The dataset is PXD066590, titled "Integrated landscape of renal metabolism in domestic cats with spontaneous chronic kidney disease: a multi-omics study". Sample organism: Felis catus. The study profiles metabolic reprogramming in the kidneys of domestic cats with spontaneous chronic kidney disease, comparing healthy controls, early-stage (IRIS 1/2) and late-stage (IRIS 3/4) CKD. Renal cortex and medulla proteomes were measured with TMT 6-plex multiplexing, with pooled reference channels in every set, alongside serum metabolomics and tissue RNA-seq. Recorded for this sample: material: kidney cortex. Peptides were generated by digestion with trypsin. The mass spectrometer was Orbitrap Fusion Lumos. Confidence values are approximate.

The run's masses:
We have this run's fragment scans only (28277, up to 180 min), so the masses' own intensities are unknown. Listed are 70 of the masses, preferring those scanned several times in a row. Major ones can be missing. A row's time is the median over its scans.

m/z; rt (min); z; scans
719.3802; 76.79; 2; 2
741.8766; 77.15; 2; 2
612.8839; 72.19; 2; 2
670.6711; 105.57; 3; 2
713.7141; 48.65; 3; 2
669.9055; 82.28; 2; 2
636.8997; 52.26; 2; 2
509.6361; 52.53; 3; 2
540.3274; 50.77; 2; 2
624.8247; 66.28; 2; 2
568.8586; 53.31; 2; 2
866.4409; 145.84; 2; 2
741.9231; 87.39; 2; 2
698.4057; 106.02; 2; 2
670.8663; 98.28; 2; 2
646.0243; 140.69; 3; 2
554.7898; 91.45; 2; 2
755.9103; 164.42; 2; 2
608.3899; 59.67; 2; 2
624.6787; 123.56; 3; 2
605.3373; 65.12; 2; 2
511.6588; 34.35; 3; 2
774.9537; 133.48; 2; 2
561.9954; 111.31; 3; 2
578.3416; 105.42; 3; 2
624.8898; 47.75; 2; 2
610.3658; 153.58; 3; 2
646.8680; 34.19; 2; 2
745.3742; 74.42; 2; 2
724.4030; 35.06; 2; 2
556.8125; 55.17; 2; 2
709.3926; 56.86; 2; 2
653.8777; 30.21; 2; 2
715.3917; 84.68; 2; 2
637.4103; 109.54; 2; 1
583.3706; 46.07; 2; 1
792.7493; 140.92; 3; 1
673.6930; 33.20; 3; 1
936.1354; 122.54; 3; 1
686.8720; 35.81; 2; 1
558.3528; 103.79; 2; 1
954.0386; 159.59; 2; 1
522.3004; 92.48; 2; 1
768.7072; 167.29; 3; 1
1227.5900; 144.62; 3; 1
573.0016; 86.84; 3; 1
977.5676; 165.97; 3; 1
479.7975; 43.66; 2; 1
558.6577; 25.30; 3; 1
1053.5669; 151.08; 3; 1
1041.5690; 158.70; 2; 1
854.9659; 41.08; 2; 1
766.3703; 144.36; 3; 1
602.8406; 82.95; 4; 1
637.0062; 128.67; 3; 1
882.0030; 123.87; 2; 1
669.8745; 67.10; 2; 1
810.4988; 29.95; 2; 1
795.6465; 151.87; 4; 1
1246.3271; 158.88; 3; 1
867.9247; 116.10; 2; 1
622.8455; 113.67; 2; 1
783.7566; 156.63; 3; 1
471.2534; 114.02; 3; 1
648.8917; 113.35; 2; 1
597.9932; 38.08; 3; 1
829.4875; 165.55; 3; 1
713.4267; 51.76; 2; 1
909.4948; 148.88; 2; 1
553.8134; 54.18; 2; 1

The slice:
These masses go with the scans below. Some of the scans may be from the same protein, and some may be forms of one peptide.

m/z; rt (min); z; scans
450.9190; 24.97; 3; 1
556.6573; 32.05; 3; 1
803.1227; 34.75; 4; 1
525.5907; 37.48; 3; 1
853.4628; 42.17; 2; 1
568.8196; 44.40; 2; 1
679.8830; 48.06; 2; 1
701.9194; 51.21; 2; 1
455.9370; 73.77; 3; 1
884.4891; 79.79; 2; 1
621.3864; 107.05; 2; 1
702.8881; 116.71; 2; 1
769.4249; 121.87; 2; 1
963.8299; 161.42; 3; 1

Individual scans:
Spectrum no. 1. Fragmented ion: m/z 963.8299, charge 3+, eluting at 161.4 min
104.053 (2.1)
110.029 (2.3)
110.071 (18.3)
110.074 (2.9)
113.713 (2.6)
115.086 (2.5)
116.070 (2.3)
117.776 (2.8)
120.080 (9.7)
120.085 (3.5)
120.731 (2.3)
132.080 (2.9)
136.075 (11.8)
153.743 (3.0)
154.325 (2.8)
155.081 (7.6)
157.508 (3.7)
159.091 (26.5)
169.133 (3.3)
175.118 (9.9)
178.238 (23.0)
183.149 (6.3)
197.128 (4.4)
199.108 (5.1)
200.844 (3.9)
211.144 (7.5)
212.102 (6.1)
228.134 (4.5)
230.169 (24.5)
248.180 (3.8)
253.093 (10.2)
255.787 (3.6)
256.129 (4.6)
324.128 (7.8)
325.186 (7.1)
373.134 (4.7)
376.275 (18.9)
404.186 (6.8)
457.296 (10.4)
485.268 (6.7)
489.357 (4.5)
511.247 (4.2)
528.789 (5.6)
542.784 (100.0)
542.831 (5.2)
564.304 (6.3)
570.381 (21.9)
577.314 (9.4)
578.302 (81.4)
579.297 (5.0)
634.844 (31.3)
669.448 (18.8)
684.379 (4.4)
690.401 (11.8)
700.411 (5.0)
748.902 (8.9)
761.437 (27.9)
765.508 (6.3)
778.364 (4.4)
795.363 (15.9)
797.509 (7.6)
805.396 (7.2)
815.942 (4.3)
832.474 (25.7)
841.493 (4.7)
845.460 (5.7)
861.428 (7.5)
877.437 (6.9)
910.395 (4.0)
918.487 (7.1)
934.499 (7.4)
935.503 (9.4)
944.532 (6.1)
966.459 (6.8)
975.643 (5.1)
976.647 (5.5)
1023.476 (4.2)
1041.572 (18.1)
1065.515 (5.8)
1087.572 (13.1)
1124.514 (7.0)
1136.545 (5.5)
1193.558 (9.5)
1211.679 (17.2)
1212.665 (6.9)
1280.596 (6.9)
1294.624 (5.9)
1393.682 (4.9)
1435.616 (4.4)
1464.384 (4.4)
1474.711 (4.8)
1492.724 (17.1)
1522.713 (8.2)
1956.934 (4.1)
Ion assignments: imm. Y at 136.075, imm. W at 159.091, y1 at 175.118, intact tag at 230.169, internal PTG at 256.129, internal QED at 373.134, y3 at 404.186, b2 at 457.296, b3 at 570.381, b4 at 669.448, y6 at 795.363, b5 at 797.509, y7 at 910.395, y8 at 1023.476, b7 at 1041.572, y9 at 1124.514, b9 at 1211.679, y11 at 1294.624, y13-H2O at 1474.711, y13 at 1492.724
Plausible peptides:
* (tmt)-NILVQEDLGWPTGLTIDYLN(deam)NDR (0.95)
From: EGF-like domain-containing protein (LRP2, A0ABI8A380)

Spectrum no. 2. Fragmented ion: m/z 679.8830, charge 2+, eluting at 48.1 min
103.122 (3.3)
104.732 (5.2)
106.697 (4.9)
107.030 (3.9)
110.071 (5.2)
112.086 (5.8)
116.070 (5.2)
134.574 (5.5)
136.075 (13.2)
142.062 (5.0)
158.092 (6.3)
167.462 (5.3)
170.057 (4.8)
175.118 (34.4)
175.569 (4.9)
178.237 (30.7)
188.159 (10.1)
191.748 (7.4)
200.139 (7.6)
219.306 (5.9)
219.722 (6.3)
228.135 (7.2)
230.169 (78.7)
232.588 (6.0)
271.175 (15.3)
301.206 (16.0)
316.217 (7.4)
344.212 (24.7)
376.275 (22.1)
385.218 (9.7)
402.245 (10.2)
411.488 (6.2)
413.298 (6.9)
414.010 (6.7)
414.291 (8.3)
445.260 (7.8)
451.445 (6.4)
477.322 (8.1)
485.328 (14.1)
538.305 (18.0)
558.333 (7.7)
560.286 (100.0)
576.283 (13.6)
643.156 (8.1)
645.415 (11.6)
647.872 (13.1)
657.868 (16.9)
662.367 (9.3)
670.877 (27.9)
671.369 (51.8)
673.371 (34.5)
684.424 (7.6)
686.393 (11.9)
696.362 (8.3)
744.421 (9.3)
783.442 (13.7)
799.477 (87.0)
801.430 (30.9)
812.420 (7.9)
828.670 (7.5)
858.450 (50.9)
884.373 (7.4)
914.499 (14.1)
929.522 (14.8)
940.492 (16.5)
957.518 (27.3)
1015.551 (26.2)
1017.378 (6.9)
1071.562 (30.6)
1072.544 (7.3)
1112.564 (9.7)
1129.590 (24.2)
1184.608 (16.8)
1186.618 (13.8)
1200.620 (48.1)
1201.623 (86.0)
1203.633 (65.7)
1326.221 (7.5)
Ion assignments: imm. R-NH3 at 112.086, y1-NH3 at 158.092, y1 at 175.118, internal NL-CO at 200.139, internal NL at 228.135, intact tag at 230.169, y2-NH3 at 271.175, a1 at 316.217, b1 at 344.212, y3-NH3 at 385.218, y3 at 402.245, b2 at 445.260, y5 at 558.333, b3 at 560.286, precursor-H2O++ at 670.877, precursor-NH3++ at 671.369, b4 at 673.371, y6 at 686.393, y7 at 799.477, b5 at 801.430, b6 at 858.450, y8 at 914.499, a7 at 929.522, b7-NH3 at 940.492, b7 at 957.518, y9 at 1015.551, b8 at 1071.562
Plausible peptides:
* (tmt)-NTDIQGVNLR (0.99)
From: C4a anaphylatoxin (A0ABI7YU38)

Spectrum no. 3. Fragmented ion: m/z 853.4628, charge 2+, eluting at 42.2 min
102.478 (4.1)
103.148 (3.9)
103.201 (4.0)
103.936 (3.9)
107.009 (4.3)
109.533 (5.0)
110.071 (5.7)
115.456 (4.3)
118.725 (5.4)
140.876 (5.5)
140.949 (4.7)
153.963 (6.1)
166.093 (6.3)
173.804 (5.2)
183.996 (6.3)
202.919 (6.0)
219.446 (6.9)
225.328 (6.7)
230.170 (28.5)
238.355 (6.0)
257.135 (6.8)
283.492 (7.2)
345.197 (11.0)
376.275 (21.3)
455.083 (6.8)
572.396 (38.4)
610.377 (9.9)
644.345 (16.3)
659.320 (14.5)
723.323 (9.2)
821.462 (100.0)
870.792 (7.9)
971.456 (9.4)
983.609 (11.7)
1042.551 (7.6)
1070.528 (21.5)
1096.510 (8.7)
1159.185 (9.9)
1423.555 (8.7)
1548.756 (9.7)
Ion assignments: intact tag at 230.170, b1 at 345.197, y1 at 376.275, y3 at 572.396, b5-CH4SO at 659.320, b5 at 723.323, precursor-CH4SO++ at 821.462, y8 at 983.609, b10-CH4SO at 1070.528
Plausible peptides:
* (tmt)-DM(ox)SGSPASGVPVK(tmt) (0.90)
From: C4a anaphylatoxin (A0ABI7YU38)

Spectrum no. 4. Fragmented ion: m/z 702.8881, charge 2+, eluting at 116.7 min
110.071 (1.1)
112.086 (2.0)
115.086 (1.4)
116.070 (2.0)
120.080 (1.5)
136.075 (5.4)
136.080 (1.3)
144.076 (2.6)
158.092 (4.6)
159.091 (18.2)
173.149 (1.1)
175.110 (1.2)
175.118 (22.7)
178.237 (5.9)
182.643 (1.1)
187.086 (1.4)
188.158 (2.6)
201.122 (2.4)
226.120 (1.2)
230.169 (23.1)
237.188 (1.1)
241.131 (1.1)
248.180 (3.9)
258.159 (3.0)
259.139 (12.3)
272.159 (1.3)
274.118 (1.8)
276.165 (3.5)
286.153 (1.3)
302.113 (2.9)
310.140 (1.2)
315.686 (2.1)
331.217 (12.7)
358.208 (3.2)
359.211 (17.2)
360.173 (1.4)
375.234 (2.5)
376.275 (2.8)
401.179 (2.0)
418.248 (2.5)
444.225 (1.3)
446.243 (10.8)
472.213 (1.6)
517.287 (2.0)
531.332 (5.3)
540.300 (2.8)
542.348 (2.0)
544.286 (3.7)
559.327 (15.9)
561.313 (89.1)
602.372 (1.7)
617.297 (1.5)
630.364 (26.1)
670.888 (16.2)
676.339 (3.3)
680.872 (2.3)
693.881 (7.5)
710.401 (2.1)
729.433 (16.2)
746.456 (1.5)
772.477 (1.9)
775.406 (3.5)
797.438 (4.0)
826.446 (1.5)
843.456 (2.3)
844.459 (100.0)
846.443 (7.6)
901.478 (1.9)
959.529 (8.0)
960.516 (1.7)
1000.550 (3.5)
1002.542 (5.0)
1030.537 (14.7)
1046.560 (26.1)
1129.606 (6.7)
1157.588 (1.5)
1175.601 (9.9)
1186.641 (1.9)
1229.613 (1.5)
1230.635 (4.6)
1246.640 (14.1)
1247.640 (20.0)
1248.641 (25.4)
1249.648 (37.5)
Ion assignments: imm. R-NH3 at 112.086, y1-NH3 at 158.092, imm. W at 159.091, y1 at 175.118, internal SL at 201.122, intact tag at 230.169, internal WV-CO at 258.159, y2-NH3 at 259.139, internal SLA at 272.159, internal DW-CO at 274.118, y2 at 276.165, internal WV at 286.153, internal DW at 302.113, a1 at 331.217, y3-NH3 at 358.208, b1 at 359.211, y3 at 375.234, internal VDW at 401.179, a2 at 418.248, b2 at 446.243, a3 at 531.332, y4-NH3 at 544.286, b3 at 559.327, y4 at 561.313, a4 at 602.372, b4 at 630.364, y5 at 676.339, precursor-H2O++ at 693.881, b5 at 729.433, y6 at 775.406, b6-H2O at 826.446, b6 at 844.459, y7 at 846.443, y8 at 959.529, a7 at 1002.542, b7 at 1030.537, y9 at 1046.560, b8 at 1129.606
Plausible peptides:
* (tmt)-ESLAVDWVTR (0.99)
From: EGF-like domain-containing protein (LRP2, A0ABI8A380)

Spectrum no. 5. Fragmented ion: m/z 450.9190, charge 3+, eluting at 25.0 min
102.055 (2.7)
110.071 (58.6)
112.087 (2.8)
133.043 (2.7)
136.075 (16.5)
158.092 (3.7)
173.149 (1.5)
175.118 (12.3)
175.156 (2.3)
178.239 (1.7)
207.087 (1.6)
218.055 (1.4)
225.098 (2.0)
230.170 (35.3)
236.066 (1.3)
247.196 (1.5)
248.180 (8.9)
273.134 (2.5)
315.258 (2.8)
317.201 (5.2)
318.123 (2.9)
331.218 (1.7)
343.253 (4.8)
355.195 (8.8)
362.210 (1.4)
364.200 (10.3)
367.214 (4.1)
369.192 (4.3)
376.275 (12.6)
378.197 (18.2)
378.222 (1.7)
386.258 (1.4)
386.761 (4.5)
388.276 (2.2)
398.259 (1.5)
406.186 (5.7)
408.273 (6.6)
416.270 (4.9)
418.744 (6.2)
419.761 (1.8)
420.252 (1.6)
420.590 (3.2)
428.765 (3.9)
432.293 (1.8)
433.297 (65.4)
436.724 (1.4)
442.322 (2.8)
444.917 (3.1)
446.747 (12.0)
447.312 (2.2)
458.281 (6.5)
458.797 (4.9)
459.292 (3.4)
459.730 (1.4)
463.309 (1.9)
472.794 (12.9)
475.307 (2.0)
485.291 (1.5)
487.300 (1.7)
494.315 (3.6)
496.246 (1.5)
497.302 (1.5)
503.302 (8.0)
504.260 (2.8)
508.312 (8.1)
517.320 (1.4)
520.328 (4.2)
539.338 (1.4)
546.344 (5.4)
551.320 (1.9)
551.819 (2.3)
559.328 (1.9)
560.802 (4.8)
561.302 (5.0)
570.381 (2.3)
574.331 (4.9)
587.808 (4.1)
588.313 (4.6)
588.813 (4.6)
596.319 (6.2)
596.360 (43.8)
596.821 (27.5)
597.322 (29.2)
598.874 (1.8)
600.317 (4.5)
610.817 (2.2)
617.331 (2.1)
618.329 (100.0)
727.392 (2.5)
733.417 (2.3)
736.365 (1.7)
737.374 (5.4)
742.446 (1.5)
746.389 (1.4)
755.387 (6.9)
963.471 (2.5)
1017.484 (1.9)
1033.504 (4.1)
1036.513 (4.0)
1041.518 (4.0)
Ion assignments: imm. H at 110.071, imm. Y at 136.075, intact tag at 230.170, b1 at 317.201, y4++ at 367.214, b5-H2O++ at 369.192, y1 at 376.275, b5++ at 378.197, a2 at 388.276, b2-H2O at 398.259, b2 at 416.270, y2 at 433.297, precursor-H2O+++ at 444.917, b6++ at 459.730, a3 at 475.307, b3-H2O at 485.291, b3 at 503.302, y3 at 596.360, b4-H2O at 600.317, b4 at 618.329, a5 at 727.392, y4 at 733.417, b5-H2O at 737.374, b5 at 755.387
Plausible peptides:
* (tmt)-SVSDHYGK(tmt) (0.99)
From: EGF-like domain-containing protein (LRP2, A0ABI8A380)

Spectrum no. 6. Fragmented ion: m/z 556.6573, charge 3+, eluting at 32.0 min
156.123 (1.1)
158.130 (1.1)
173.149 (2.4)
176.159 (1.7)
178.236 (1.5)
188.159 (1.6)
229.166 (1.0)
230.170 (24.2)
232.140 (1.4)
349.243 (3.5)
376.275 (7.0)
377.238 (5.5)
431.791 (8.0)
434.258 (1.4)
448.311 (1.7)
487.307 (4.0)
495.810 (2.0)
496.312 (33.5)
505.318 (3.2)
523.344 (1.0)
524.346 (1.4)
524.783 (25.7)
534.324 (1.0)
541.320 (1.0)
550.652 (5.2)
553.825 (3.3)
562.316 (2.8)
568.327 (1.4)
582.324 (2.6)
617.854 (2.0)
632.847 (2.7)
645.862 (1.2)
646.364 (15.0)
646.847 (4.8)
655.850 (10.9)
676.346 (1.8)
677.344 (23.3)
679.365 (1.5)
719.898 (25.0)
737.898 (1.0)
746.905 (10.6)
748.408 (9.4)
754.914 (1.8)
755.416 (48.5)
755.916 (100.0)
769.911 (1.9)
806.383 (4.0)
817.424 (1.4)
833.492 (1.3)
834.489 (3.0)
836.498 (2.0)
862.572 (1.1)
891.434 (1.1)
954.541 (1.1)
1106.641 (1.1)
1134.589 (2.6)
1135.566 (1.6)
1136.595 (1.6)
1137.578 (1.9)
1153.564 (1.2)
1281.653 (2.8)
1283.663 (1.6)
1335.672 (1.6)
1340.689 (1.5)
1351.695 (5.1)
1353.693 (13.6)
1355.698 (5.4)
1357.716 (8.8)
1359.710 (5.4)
Ion assignments: intact tag at 230.170, a1 at 349.243, y1 at 376.275, b1 at 377.238, y3++ at 431.791, b2 at 434.258, y2-H2O at 487.307, y4++ at 496.312, y2 at 505.318, a3 at 534.324, precursor-H2O+++ at 550.652, y5++ at 553.825, b3 at 562.316, b6++ at 582.324, y6++ at 617.854, y7++ at 646.364, b7++ at 646.847, b4 at 677.344, b5 at 806.383, y3 at 862.572, y5 at 1106.641
Plausible peptides:
* (tmt)-FGQDEK(tmt)EK(tmt) (0.99)
From: EGF-like domain-containing protein (LRP2, A0ABI8A380)

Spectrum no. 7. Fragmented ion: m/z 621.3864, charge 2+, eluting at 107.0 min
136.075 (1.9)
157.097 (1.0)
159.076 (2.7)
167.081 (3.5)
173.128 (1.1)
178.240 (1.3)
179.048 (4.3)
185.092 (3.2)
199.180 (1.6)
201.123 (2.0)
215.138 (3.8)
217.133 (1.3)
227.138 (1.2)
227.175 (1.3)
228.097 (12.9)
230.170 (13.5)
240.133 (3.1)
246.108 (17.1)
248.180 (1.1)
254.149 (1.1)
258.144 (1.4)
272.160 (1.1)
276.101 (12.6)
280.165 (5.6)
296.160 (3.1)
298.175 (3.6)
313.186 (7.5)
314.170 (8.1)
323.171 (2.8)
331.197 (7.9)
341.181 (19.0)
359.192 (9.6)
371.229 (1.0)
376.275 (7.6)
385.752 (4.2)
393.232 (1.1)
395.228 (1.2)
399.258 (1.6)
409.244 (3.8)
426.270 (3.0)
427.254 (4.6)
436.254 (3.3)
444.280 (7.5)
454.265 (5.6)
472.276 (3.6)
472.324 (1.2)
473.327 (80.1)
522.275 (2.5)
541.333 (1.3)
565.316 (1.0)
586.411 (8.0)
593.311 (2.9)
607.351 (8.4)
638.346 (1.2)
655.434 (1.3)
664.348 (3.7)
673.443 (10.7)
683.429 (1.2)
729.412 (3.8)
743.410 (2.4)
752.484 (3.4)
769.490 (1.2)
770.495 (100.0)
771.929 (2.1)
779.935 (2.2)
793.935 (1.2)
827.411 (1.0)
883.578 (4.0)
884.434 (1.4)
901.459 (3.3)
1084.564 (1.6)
Ion assignments: internal PS-CO at 157.097, b2 at 159.076, internal PS-H2O at 167.081, internal SL-CO at 173.128, internal PS at 185.092, internal LL-CO at 199.180, internal SL at 201.123, internal LL at 227.175, b3-H2O at 228.097, intact tag at 230.170, internal GSL-H2O at 240.133, b3 at 246.108, internal GSL at 258.144, internal LPS-H2O at 280.165, internal LPS at 298.175, a4 at 331.197, b4-H2O at 341.181, b4 at 359.192, internal GSLL at 371.229, y1 at 376.275, y5++ at 385.752, internal PSLP at 395.228, a5 at 444.280, b5-H2O at 454.265, b5 at 472.276, y2 at 473.327, y3 at 586.411, b7-H2O at 638.346, y4-H2O at 655.434, y4 at 673.443, y5-H2O at 752.484, y5 at 770.495, y6 at 883.578
Plausible peptides:
* TGSLLPSLPK(tmt) (0.99)
From: EGF-like domain-containing protein (LRP2, A0ABI8A380)

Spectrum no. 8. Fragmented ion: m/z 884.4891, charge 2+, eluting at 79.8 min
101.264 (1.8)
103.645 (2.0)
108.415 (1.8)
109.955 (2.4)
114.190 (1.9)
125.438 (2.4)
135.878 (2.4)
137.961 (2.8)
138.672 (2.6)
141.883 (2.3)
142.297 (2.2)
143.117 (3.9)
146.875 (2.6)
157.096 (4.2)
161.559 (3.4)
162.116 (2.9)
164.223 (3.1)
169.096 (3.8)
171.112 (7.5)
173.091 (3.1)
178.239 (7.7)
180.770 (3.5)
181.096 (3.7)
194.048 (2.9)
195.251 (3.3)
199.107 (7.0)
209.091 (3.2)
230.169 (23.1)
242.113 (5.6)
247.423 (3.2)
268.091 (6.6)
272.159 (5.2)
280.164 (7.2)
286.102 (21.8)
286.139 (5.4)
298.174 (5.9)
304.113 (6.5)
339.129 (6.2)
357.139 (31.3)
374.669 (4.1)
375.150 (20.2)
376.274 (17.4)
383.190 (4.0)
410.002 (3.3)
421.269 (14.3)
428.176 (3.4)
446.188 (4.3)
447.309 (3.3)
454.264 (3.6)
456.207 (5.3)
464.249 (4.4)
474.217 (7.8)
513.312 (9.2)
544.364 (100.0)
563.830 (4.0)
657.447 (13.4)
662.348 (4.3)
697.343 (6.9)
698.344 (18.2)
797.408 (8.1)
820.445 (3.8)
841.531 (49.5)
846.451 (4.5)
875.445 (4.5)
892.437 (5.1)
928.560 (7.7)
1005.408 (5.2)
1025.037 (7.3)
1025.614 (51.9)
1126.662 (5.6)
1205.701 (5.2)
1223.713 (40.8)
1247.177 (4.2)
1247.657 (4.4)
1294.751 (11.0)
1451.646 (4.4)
Ion assignments: internal AV-CO at 143.117, internal AP at 169.096, internal AV at 171.112, internal TA at 173.091, internal PT-H2O at 181.096, internal PT at 199.107, intact tag at 230.169, internal TAV at 272.159, internal PSL-H2O at 280.164, b3-H2O at 286.102, internal TPS at 286.139, internal PSL at 298.174, b3 at 304.113, b4-H2O at 357.139, b4 at 375.150, y1 at 376.274, internal PTPS at 383.190, y2 at 447.309, b5-H2O at 456.207, b5 at 474.217, y8++ at 513.312, y3 at 544.364, y9++ at 563.830, y4 at 657.447, y6 at 841.531, y7 at 928.560, y8 at 1025.614, y9 at 1126.662, y10-H2O at 1205.701, y10 at 1223.713, y11 at 1294.751
Plausible peptides:
* DSTAVAPTPSPSLPAK(tmt) (0.99)
From: EGF-like domain-containing protein (LRP2, A0ABI8A380)

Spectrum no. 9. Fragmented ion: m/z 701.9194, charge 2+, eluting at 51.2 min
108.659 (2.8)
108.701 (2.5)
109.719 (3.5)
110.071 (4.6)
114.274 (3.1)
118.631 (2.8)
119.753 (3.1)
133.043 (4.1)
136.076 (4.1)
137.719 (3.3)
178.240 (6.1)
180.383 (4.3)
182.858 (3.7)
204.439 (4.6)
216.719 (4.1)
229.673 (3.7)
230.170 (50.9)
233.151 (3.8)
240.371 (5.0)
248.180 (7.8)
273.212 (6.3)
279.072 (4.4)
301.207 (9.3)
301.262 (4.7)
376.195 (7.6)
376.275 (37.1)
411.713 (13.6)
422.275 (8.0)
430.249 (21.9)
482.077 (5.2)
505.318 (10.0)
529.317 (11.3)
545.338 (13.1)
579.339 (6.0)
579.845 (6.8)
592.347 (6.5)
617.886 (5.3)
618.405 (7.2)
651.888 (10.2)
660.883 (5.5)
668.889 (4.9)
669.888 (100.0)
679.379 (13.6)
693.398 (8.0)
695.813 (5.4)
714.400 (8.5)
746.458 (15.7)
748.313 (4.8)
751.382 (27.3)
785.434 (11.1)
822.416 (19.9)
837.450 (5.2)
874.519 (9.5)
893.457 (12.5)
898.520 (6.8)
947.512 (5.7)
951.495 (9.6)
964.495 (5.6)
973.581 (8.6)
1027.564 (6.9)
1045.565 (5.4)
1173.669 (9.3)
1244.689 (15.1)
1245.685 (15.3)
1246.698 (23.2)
Ion assignments: intact tag at 230.170, a1 at 273.212, b1 at 301.207, y1 at 376.275, b2 at 430.249, y2 at 505.318, b3 at 529.317, y3 at 618.405, precursor-NH3++ at 693.398, b5 at 714.400, y5 at 746.458, b6 at 785.434, y6 at 874.519, b7 at 898.520, y7 at 973.581, b8 at 1027.564
Plausible peptides:
* (tmt)-AEVQGALEK(tmt) (0.99)
From: C4a anaphylatoxin (A0ABI7YU38)

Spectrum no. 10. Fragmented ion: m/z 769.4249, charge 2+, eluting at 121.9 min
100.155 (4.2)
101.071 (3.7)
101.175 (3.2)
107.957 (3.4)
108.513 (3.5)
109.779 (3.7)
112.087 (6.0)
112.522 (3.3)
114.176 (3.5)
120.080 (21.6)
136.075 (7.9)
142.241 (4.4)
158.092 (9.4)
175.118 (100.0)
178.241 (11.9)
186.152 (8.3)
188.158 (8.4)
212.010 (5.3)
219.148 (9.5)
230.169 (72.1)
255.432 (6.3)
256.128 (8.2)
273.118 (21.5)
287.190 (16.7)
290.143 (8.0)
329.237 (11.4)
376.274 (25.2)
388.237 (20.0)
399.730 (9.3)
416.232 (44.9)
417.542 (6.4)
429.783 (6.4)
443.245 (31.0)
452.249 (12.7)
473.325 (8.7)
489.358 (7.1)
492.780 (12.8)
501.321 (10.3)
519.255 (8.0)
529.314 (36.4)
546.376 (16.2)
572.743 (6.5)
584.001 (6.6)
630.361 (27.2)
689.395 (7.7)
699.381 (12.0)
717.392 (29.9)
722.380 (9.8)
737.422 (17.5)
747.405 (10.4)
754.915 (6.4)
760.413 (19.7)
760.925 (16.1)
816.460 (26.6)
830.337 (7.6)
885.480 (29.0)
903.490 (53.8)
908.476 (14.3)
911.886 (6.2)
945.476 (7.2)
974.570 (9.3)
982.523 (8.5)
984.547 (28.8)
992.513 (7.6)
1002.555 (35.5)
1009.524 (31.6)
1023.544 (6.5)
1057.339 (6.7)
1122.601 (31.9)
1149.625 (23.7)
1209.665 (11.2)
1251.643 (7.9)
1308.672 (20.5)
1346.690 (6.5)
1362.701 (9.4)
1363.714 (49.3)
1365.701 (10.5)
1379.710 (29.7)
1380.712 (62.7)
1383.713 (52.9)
Ion assignments: imm. R-NH3 at 112.087, imm. F at 120.080, y1-NH3 at 158.092, y1 at 175.118, intact tag at 230.169, y2-NH3 at 273.118, b1 at 287.190, y2 at 290.143, a2 at 388.237, b2 at 416.232, a3 at 501.321, y4-NH3 at 519.255, b3 at 529.314, b4 at 630.361, a5 at 689.395, b5-H2O at 699.381, b5 at 717.392, y6 at 722.380, precursor-H2O++ at 760.413, b6 at 816.460, b7-H2O at 885.480, b7 at 903.490, y8 at 908.476, a8 at 974.570, b8-H2O at 984.547, b8 at 1002.555, y9 at 1009.524, y10 at 1122.601, b9 at 1149.625, y11 at 1251.643, b11 at 1363.714
Plausible peptides:
* (tmt)-GELTSVSVFVDR (0.99)
From: C4a anaphylatoxin (A0ABI7YU38)

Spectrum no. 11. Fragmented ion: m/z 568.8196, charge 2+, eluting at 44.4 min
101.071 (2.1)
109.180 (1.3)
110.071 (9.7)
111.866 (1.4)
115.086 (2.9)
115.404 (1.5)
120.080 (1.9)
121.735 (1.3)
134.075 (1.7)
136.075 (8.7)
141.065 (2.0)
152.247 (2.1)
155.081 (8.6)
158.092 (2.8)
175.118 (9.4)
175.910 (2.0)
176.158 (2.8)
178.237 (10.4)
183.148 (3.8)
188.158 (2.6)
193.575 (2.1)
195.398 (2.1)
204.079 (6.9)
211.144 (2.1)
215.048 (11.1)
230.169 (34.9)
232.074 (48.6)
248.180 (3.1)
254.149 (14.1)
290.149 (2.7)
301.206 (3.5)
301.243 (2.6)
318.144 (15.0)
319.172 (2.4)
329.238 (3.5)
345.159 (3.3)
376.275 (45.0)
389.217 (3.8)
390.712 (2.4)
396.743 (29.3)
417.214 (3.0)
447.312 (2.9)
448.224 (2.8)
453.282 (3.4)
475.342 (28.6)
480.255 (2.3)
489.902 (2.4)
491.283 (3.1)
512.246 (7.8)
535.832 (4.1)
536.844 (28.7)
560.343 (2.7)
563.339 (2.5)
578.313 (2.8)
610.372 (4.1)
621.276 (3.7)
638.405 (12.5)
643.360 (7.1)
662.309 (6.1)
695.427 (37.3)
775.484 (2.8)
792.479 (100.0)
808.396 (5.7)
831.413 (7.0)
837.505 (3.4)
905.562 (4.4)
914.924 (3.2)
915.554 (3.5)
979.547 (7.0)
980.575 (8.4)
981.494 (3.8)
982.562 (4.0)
Ion assignments: imm. Y at 136.075, internal PG at 155.081, internal LP-CO at 183.148, a2 at 204.079, internal LP at 211.144, intact tag at 230.169, b2 at 232.074, internal PGY at 318.144, b3 at 345.159, y1 at 376.275, y5++ at 396.743, internal PGYV at 417.214, y6++ at 453.282, y2 at 475.342, y3 at 638.405, y4 at 695.427, y5 at 792.479, y6 at 905.562
Plausible peptides:
* AC(cam)LPGYVK(tmt) (0.99)
From: EGF-like domain-containing protein (LRP2, A0ABI8A380)

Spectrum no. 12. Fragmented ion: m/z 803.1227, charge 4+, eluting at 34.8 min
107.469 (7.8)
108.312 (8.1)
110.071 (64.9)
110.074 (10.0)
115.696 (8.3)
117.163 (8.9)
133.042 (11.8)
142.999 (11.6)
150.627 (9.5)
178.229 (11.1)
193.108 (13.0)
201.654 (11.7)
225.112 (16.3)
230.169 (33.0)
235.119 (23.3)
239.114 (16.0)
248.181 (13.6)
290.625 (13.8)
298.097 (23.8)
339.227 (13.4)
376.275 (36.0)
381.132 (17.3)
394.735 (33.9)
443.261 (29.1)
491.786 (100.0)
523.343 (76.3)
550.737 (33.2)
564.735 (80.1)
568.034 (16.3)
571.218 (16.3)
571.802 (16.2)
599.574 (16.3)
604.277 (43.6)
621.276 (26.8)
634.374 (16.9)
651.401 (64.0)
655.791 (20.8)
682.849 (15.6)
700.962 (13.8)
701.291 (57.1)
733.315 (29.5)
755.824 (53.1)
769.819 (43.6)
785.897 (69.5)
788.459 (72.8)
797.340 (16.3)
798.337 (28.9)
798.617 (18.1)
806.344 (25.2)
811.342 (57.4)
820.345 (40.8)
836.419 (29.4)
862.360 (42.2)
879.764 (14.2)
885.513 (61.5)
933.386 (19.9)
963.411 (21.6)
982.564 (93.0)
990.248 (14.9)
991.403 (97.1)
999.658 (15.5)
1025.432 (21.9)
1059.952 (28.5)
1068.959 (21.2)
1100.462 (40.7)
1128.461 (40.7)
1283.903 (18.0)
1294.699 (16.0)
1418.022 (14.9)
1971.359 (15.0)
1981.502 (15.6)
Ion assignments: imm. H at 110.071, imm. C(cam) at 133.042, intact tag at 230.169, internal PH at 235.119, internal HT at 239.114, internal C(cam)H at 298.097, y1 at 376.275, y4++ at 394.735, y5++ at 443.261, y6++ at 491.786, y2 at 523.343, b8++ at 564.735, y7++ at 571.802, b4 at 604.277, b9++ at 621.276, y3-NH3 at 634.374, y3 at 651.401, b10++ at 701.291, b5 at 733.315, b11++ at 769.819, y11++ at 785.897, y4 at 788.459, precursor-H2O++++ at 798.617, b12-H2O++ at 811.342, b12++ at 820.345, y12++ at 836.419, b6 at 862.360, y5 at 885.513, b14++ at 933.386, a7 at 963.411, y6 at 982.564, b7 at 991.403, b16-H2O++ at 1025.432, a8 at 1100.462, b8 at 1128.461
Plausible peptides:
* (tmt)-DGSDEEEHLC(cam)HTPETTC(cam)PPHQFK(tmt) (0.99)
From: EGF-like domain-containing protein (LRP2, A0ABI8A380)

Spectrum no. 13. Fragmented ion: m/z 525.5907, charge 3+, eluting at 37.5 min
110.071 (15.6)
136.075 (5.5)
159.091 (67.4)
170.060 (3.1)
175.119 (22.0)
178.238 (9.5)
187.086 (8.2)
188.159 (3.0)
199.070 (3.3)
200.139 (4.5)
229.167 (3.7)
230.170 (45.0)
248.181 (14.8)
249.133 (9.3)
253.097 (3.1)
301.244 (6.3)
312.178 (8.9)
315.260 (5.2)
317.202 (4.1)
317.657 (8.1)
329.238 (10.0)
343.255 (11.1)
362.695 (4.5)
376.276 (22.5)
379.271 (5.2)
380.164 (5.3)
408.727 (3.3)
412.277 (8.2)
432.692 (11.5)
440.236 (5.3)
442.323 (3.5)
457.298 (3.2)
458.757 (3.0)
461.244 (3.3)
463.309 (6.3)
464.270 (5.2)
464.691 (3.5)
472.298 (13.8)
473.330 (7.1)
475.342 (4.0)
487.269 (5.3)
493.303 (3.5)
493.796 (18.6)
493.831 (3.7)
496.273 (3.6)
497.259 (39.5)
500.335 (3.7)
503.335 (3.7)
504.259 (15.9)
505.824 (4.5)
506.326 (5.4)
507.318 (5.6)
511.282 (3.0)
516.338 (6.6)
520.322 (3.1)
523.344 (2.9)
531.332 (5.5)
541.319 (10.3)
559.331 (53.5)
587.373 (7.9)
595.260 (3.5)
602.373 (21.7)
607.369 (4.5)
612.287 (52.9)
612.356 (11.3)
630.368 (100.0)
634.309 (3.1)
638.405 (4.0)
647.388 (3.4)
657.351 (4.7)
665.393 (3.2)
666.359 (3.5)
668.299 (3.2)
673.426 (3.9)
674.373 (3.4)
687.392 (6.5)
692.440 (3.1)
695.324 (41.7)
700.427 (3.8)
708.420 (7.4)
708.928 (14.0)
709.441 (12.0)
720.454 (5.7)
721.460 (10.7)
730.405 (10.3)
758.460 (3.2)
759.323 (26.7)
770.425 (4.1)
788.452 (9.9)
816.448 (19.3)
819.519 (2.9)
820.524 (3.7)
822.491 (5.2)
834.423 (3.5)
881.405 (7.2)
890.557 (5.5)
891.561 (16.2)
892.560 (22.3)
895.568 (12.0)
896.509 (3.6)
Ion assignments: imm. H at 110.071, imm. W at 159.091, y1 at 175.119, intact tag at 230.170, y4++ at 249.133, y2 at 312.178, a1 at 315.260, b1 at 343.255, y6++ at 380.164, y3 at 440.236, y7-NH3++ at 464.691, b2 at 472.298, y4 at 497.259, precursor-CH4SO+++ at 504.259, a3 at 531.332, b3-H2O at 541.319, b3 at 559.331, y5-NH3 at 595.260, a4 at 602.373, y5 at 612.287, b4-H2O at 612.356, b4 at 630.368, y6-CH4SO at 695.324, y6 at 759.323, a5 at 788.452, b5 at 816.448, y7-CH4SO at 881.405
Plausible peptides:
* (tmt)-IESAWM(ox)DGQHR (0.99)
From: EGF-like domain-containing protein (LRP2, A0ABI8A380)

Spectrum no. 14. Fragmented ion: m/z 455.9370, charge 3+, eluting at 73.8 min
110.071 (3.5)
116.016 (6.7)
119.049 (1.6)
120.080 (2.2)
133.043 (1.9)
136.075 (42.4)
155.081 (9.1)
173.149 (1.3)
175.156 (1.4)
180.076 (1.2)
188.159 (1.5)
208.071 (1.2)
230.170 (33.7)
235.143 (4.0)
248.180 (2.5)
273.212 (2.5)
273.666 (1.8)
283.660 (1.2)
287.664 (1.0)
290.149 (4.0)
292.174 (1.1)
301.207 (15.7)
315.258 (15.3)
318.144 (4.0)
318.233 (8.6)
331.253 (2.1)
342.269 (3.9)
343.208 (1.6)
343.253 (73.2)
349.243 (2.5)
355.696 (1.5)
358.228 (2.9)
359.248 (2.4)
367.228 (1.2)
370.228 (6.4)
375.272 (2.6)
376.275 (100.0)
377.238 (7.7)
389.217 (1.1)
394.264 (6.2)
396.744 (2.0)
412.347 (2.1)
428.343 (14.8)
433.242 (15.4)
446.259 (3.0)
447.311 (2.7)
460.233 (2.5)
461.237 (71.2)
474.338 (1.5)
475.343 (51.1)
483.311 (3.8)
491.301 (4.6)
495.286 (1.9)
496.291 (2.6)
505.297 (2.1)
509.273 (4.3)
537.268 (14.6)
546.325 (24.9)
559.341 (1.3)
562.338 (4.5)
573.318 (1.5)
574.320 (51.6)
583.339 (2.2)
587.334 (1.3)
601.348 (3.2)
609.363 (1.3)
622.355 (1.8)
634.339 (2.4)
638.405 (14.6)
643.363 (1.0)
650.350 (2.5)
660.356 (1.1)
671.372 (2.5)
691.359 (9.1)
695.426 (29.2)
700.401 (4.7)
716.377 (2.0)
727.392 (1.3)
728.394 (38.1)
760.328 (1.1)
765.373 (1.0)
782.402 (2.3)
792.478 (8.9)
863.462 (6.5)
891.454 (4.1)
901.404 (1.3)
Relative to scan 11, the neutral mass is about 229.16 Da heavier. Recurring here: that scan's y1, y2, y3, y4, y5 and y5++. Moved by the same mass: that scan's b2 to 461.237, b3 to 574.320.
Ion assignments: imm. C(cam) at 133.043, imm. Y at 136.075, internal PG at 155.081, intact tag at 230.170, a1 at 273.212, b1 at 301.207, internal PGY at 318.144, y1-NH3 at 359.248, y1 at 376.275, y5++ at 396.744, a2 at 433.242, b2 at 461.237, y2 at 475.343, a3 at 546.325, b3 at 574.320, y3 at 638.405, b4 at 671.372, y4 at 695.426, a5 at 700.401, b5 at 728.394, y5 at 792.478, a6 at 863.462, b6 at 891.454
Plausible peptides:
* (tmt)-AC(cam)LPGYVK(tmt) (0.99)
From: EGF-like domain-containing protein (LRP2, A0ABI8A380)

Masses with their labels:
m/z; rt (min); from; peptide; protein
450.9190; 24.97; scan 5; (tmt)-SVSDHYGK(tmt); LRP2
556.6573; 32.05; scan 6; (tmt)-FGQDEK(tmt)EK(tmt); LRP2
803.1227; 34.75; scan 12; (tmt)-DGSDEEEHLC(cam)HTPETTC(cam)PPHQFK(tmt); LRP2
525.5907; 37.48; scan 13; (tmt)-IESAWM(ox)DGQHR; LRP2
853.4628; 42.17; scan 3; (tmt)-DM(ox)SGSPASGVPVK(tmt); C4a anaphylatoxin (A0ABI7YU38)
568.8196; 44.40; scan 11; AC(cam)LPGYVK(tmt); LRP2
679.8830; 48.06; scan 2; (tmt)-NTDIQGVNLR; C4a anaphylatoxin (A0ABI7YU38)
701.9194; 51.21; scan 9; (tmt)-AEVQGALEK(tmt); C4a anaphylatoxin (A0ABI7YU38)
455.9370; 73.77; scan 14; (tmt)-AC(cam)LPGYVK(tmt); LRP2
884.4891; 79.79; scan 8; DSTAVAPTPSPSLPAK(tmt); LRP2
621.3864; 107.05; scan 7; TGSLLPSLPK(tmt); LRP2
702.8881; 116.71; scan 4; (tmt)-ESLAVDWVTR; LRP2
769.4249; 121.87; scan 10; (tmt)-GELTSVSVFVDR; C4a anaphylatoxin (A0ABI7YU38)
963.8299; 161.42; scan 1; (tmt)-NILVQEDLGWPTGLTIDYLN(deam)NDR; LRP2

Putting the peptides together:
- Scans 1, 4, 5, 6, 7, 8, 11, 12, 13 and 14: 9 peptides of EGF-like domain-containing protein (LRP2, A0ABI8A380). These scans cover residues 2821-2828, 3059-3081, 3273-3282, 4036-4043, 4208-4241, 4298-4305, 4448-4457 and 4605-4620 of its 4651 residues.
- Scans 2, 3, 9 and 10: 4 peptides of C4a anaphylatoxin (A0ABI7YU38). These scans cover residues 229-238, 422-430, 497-509 and 628-639 of its 1848 residues.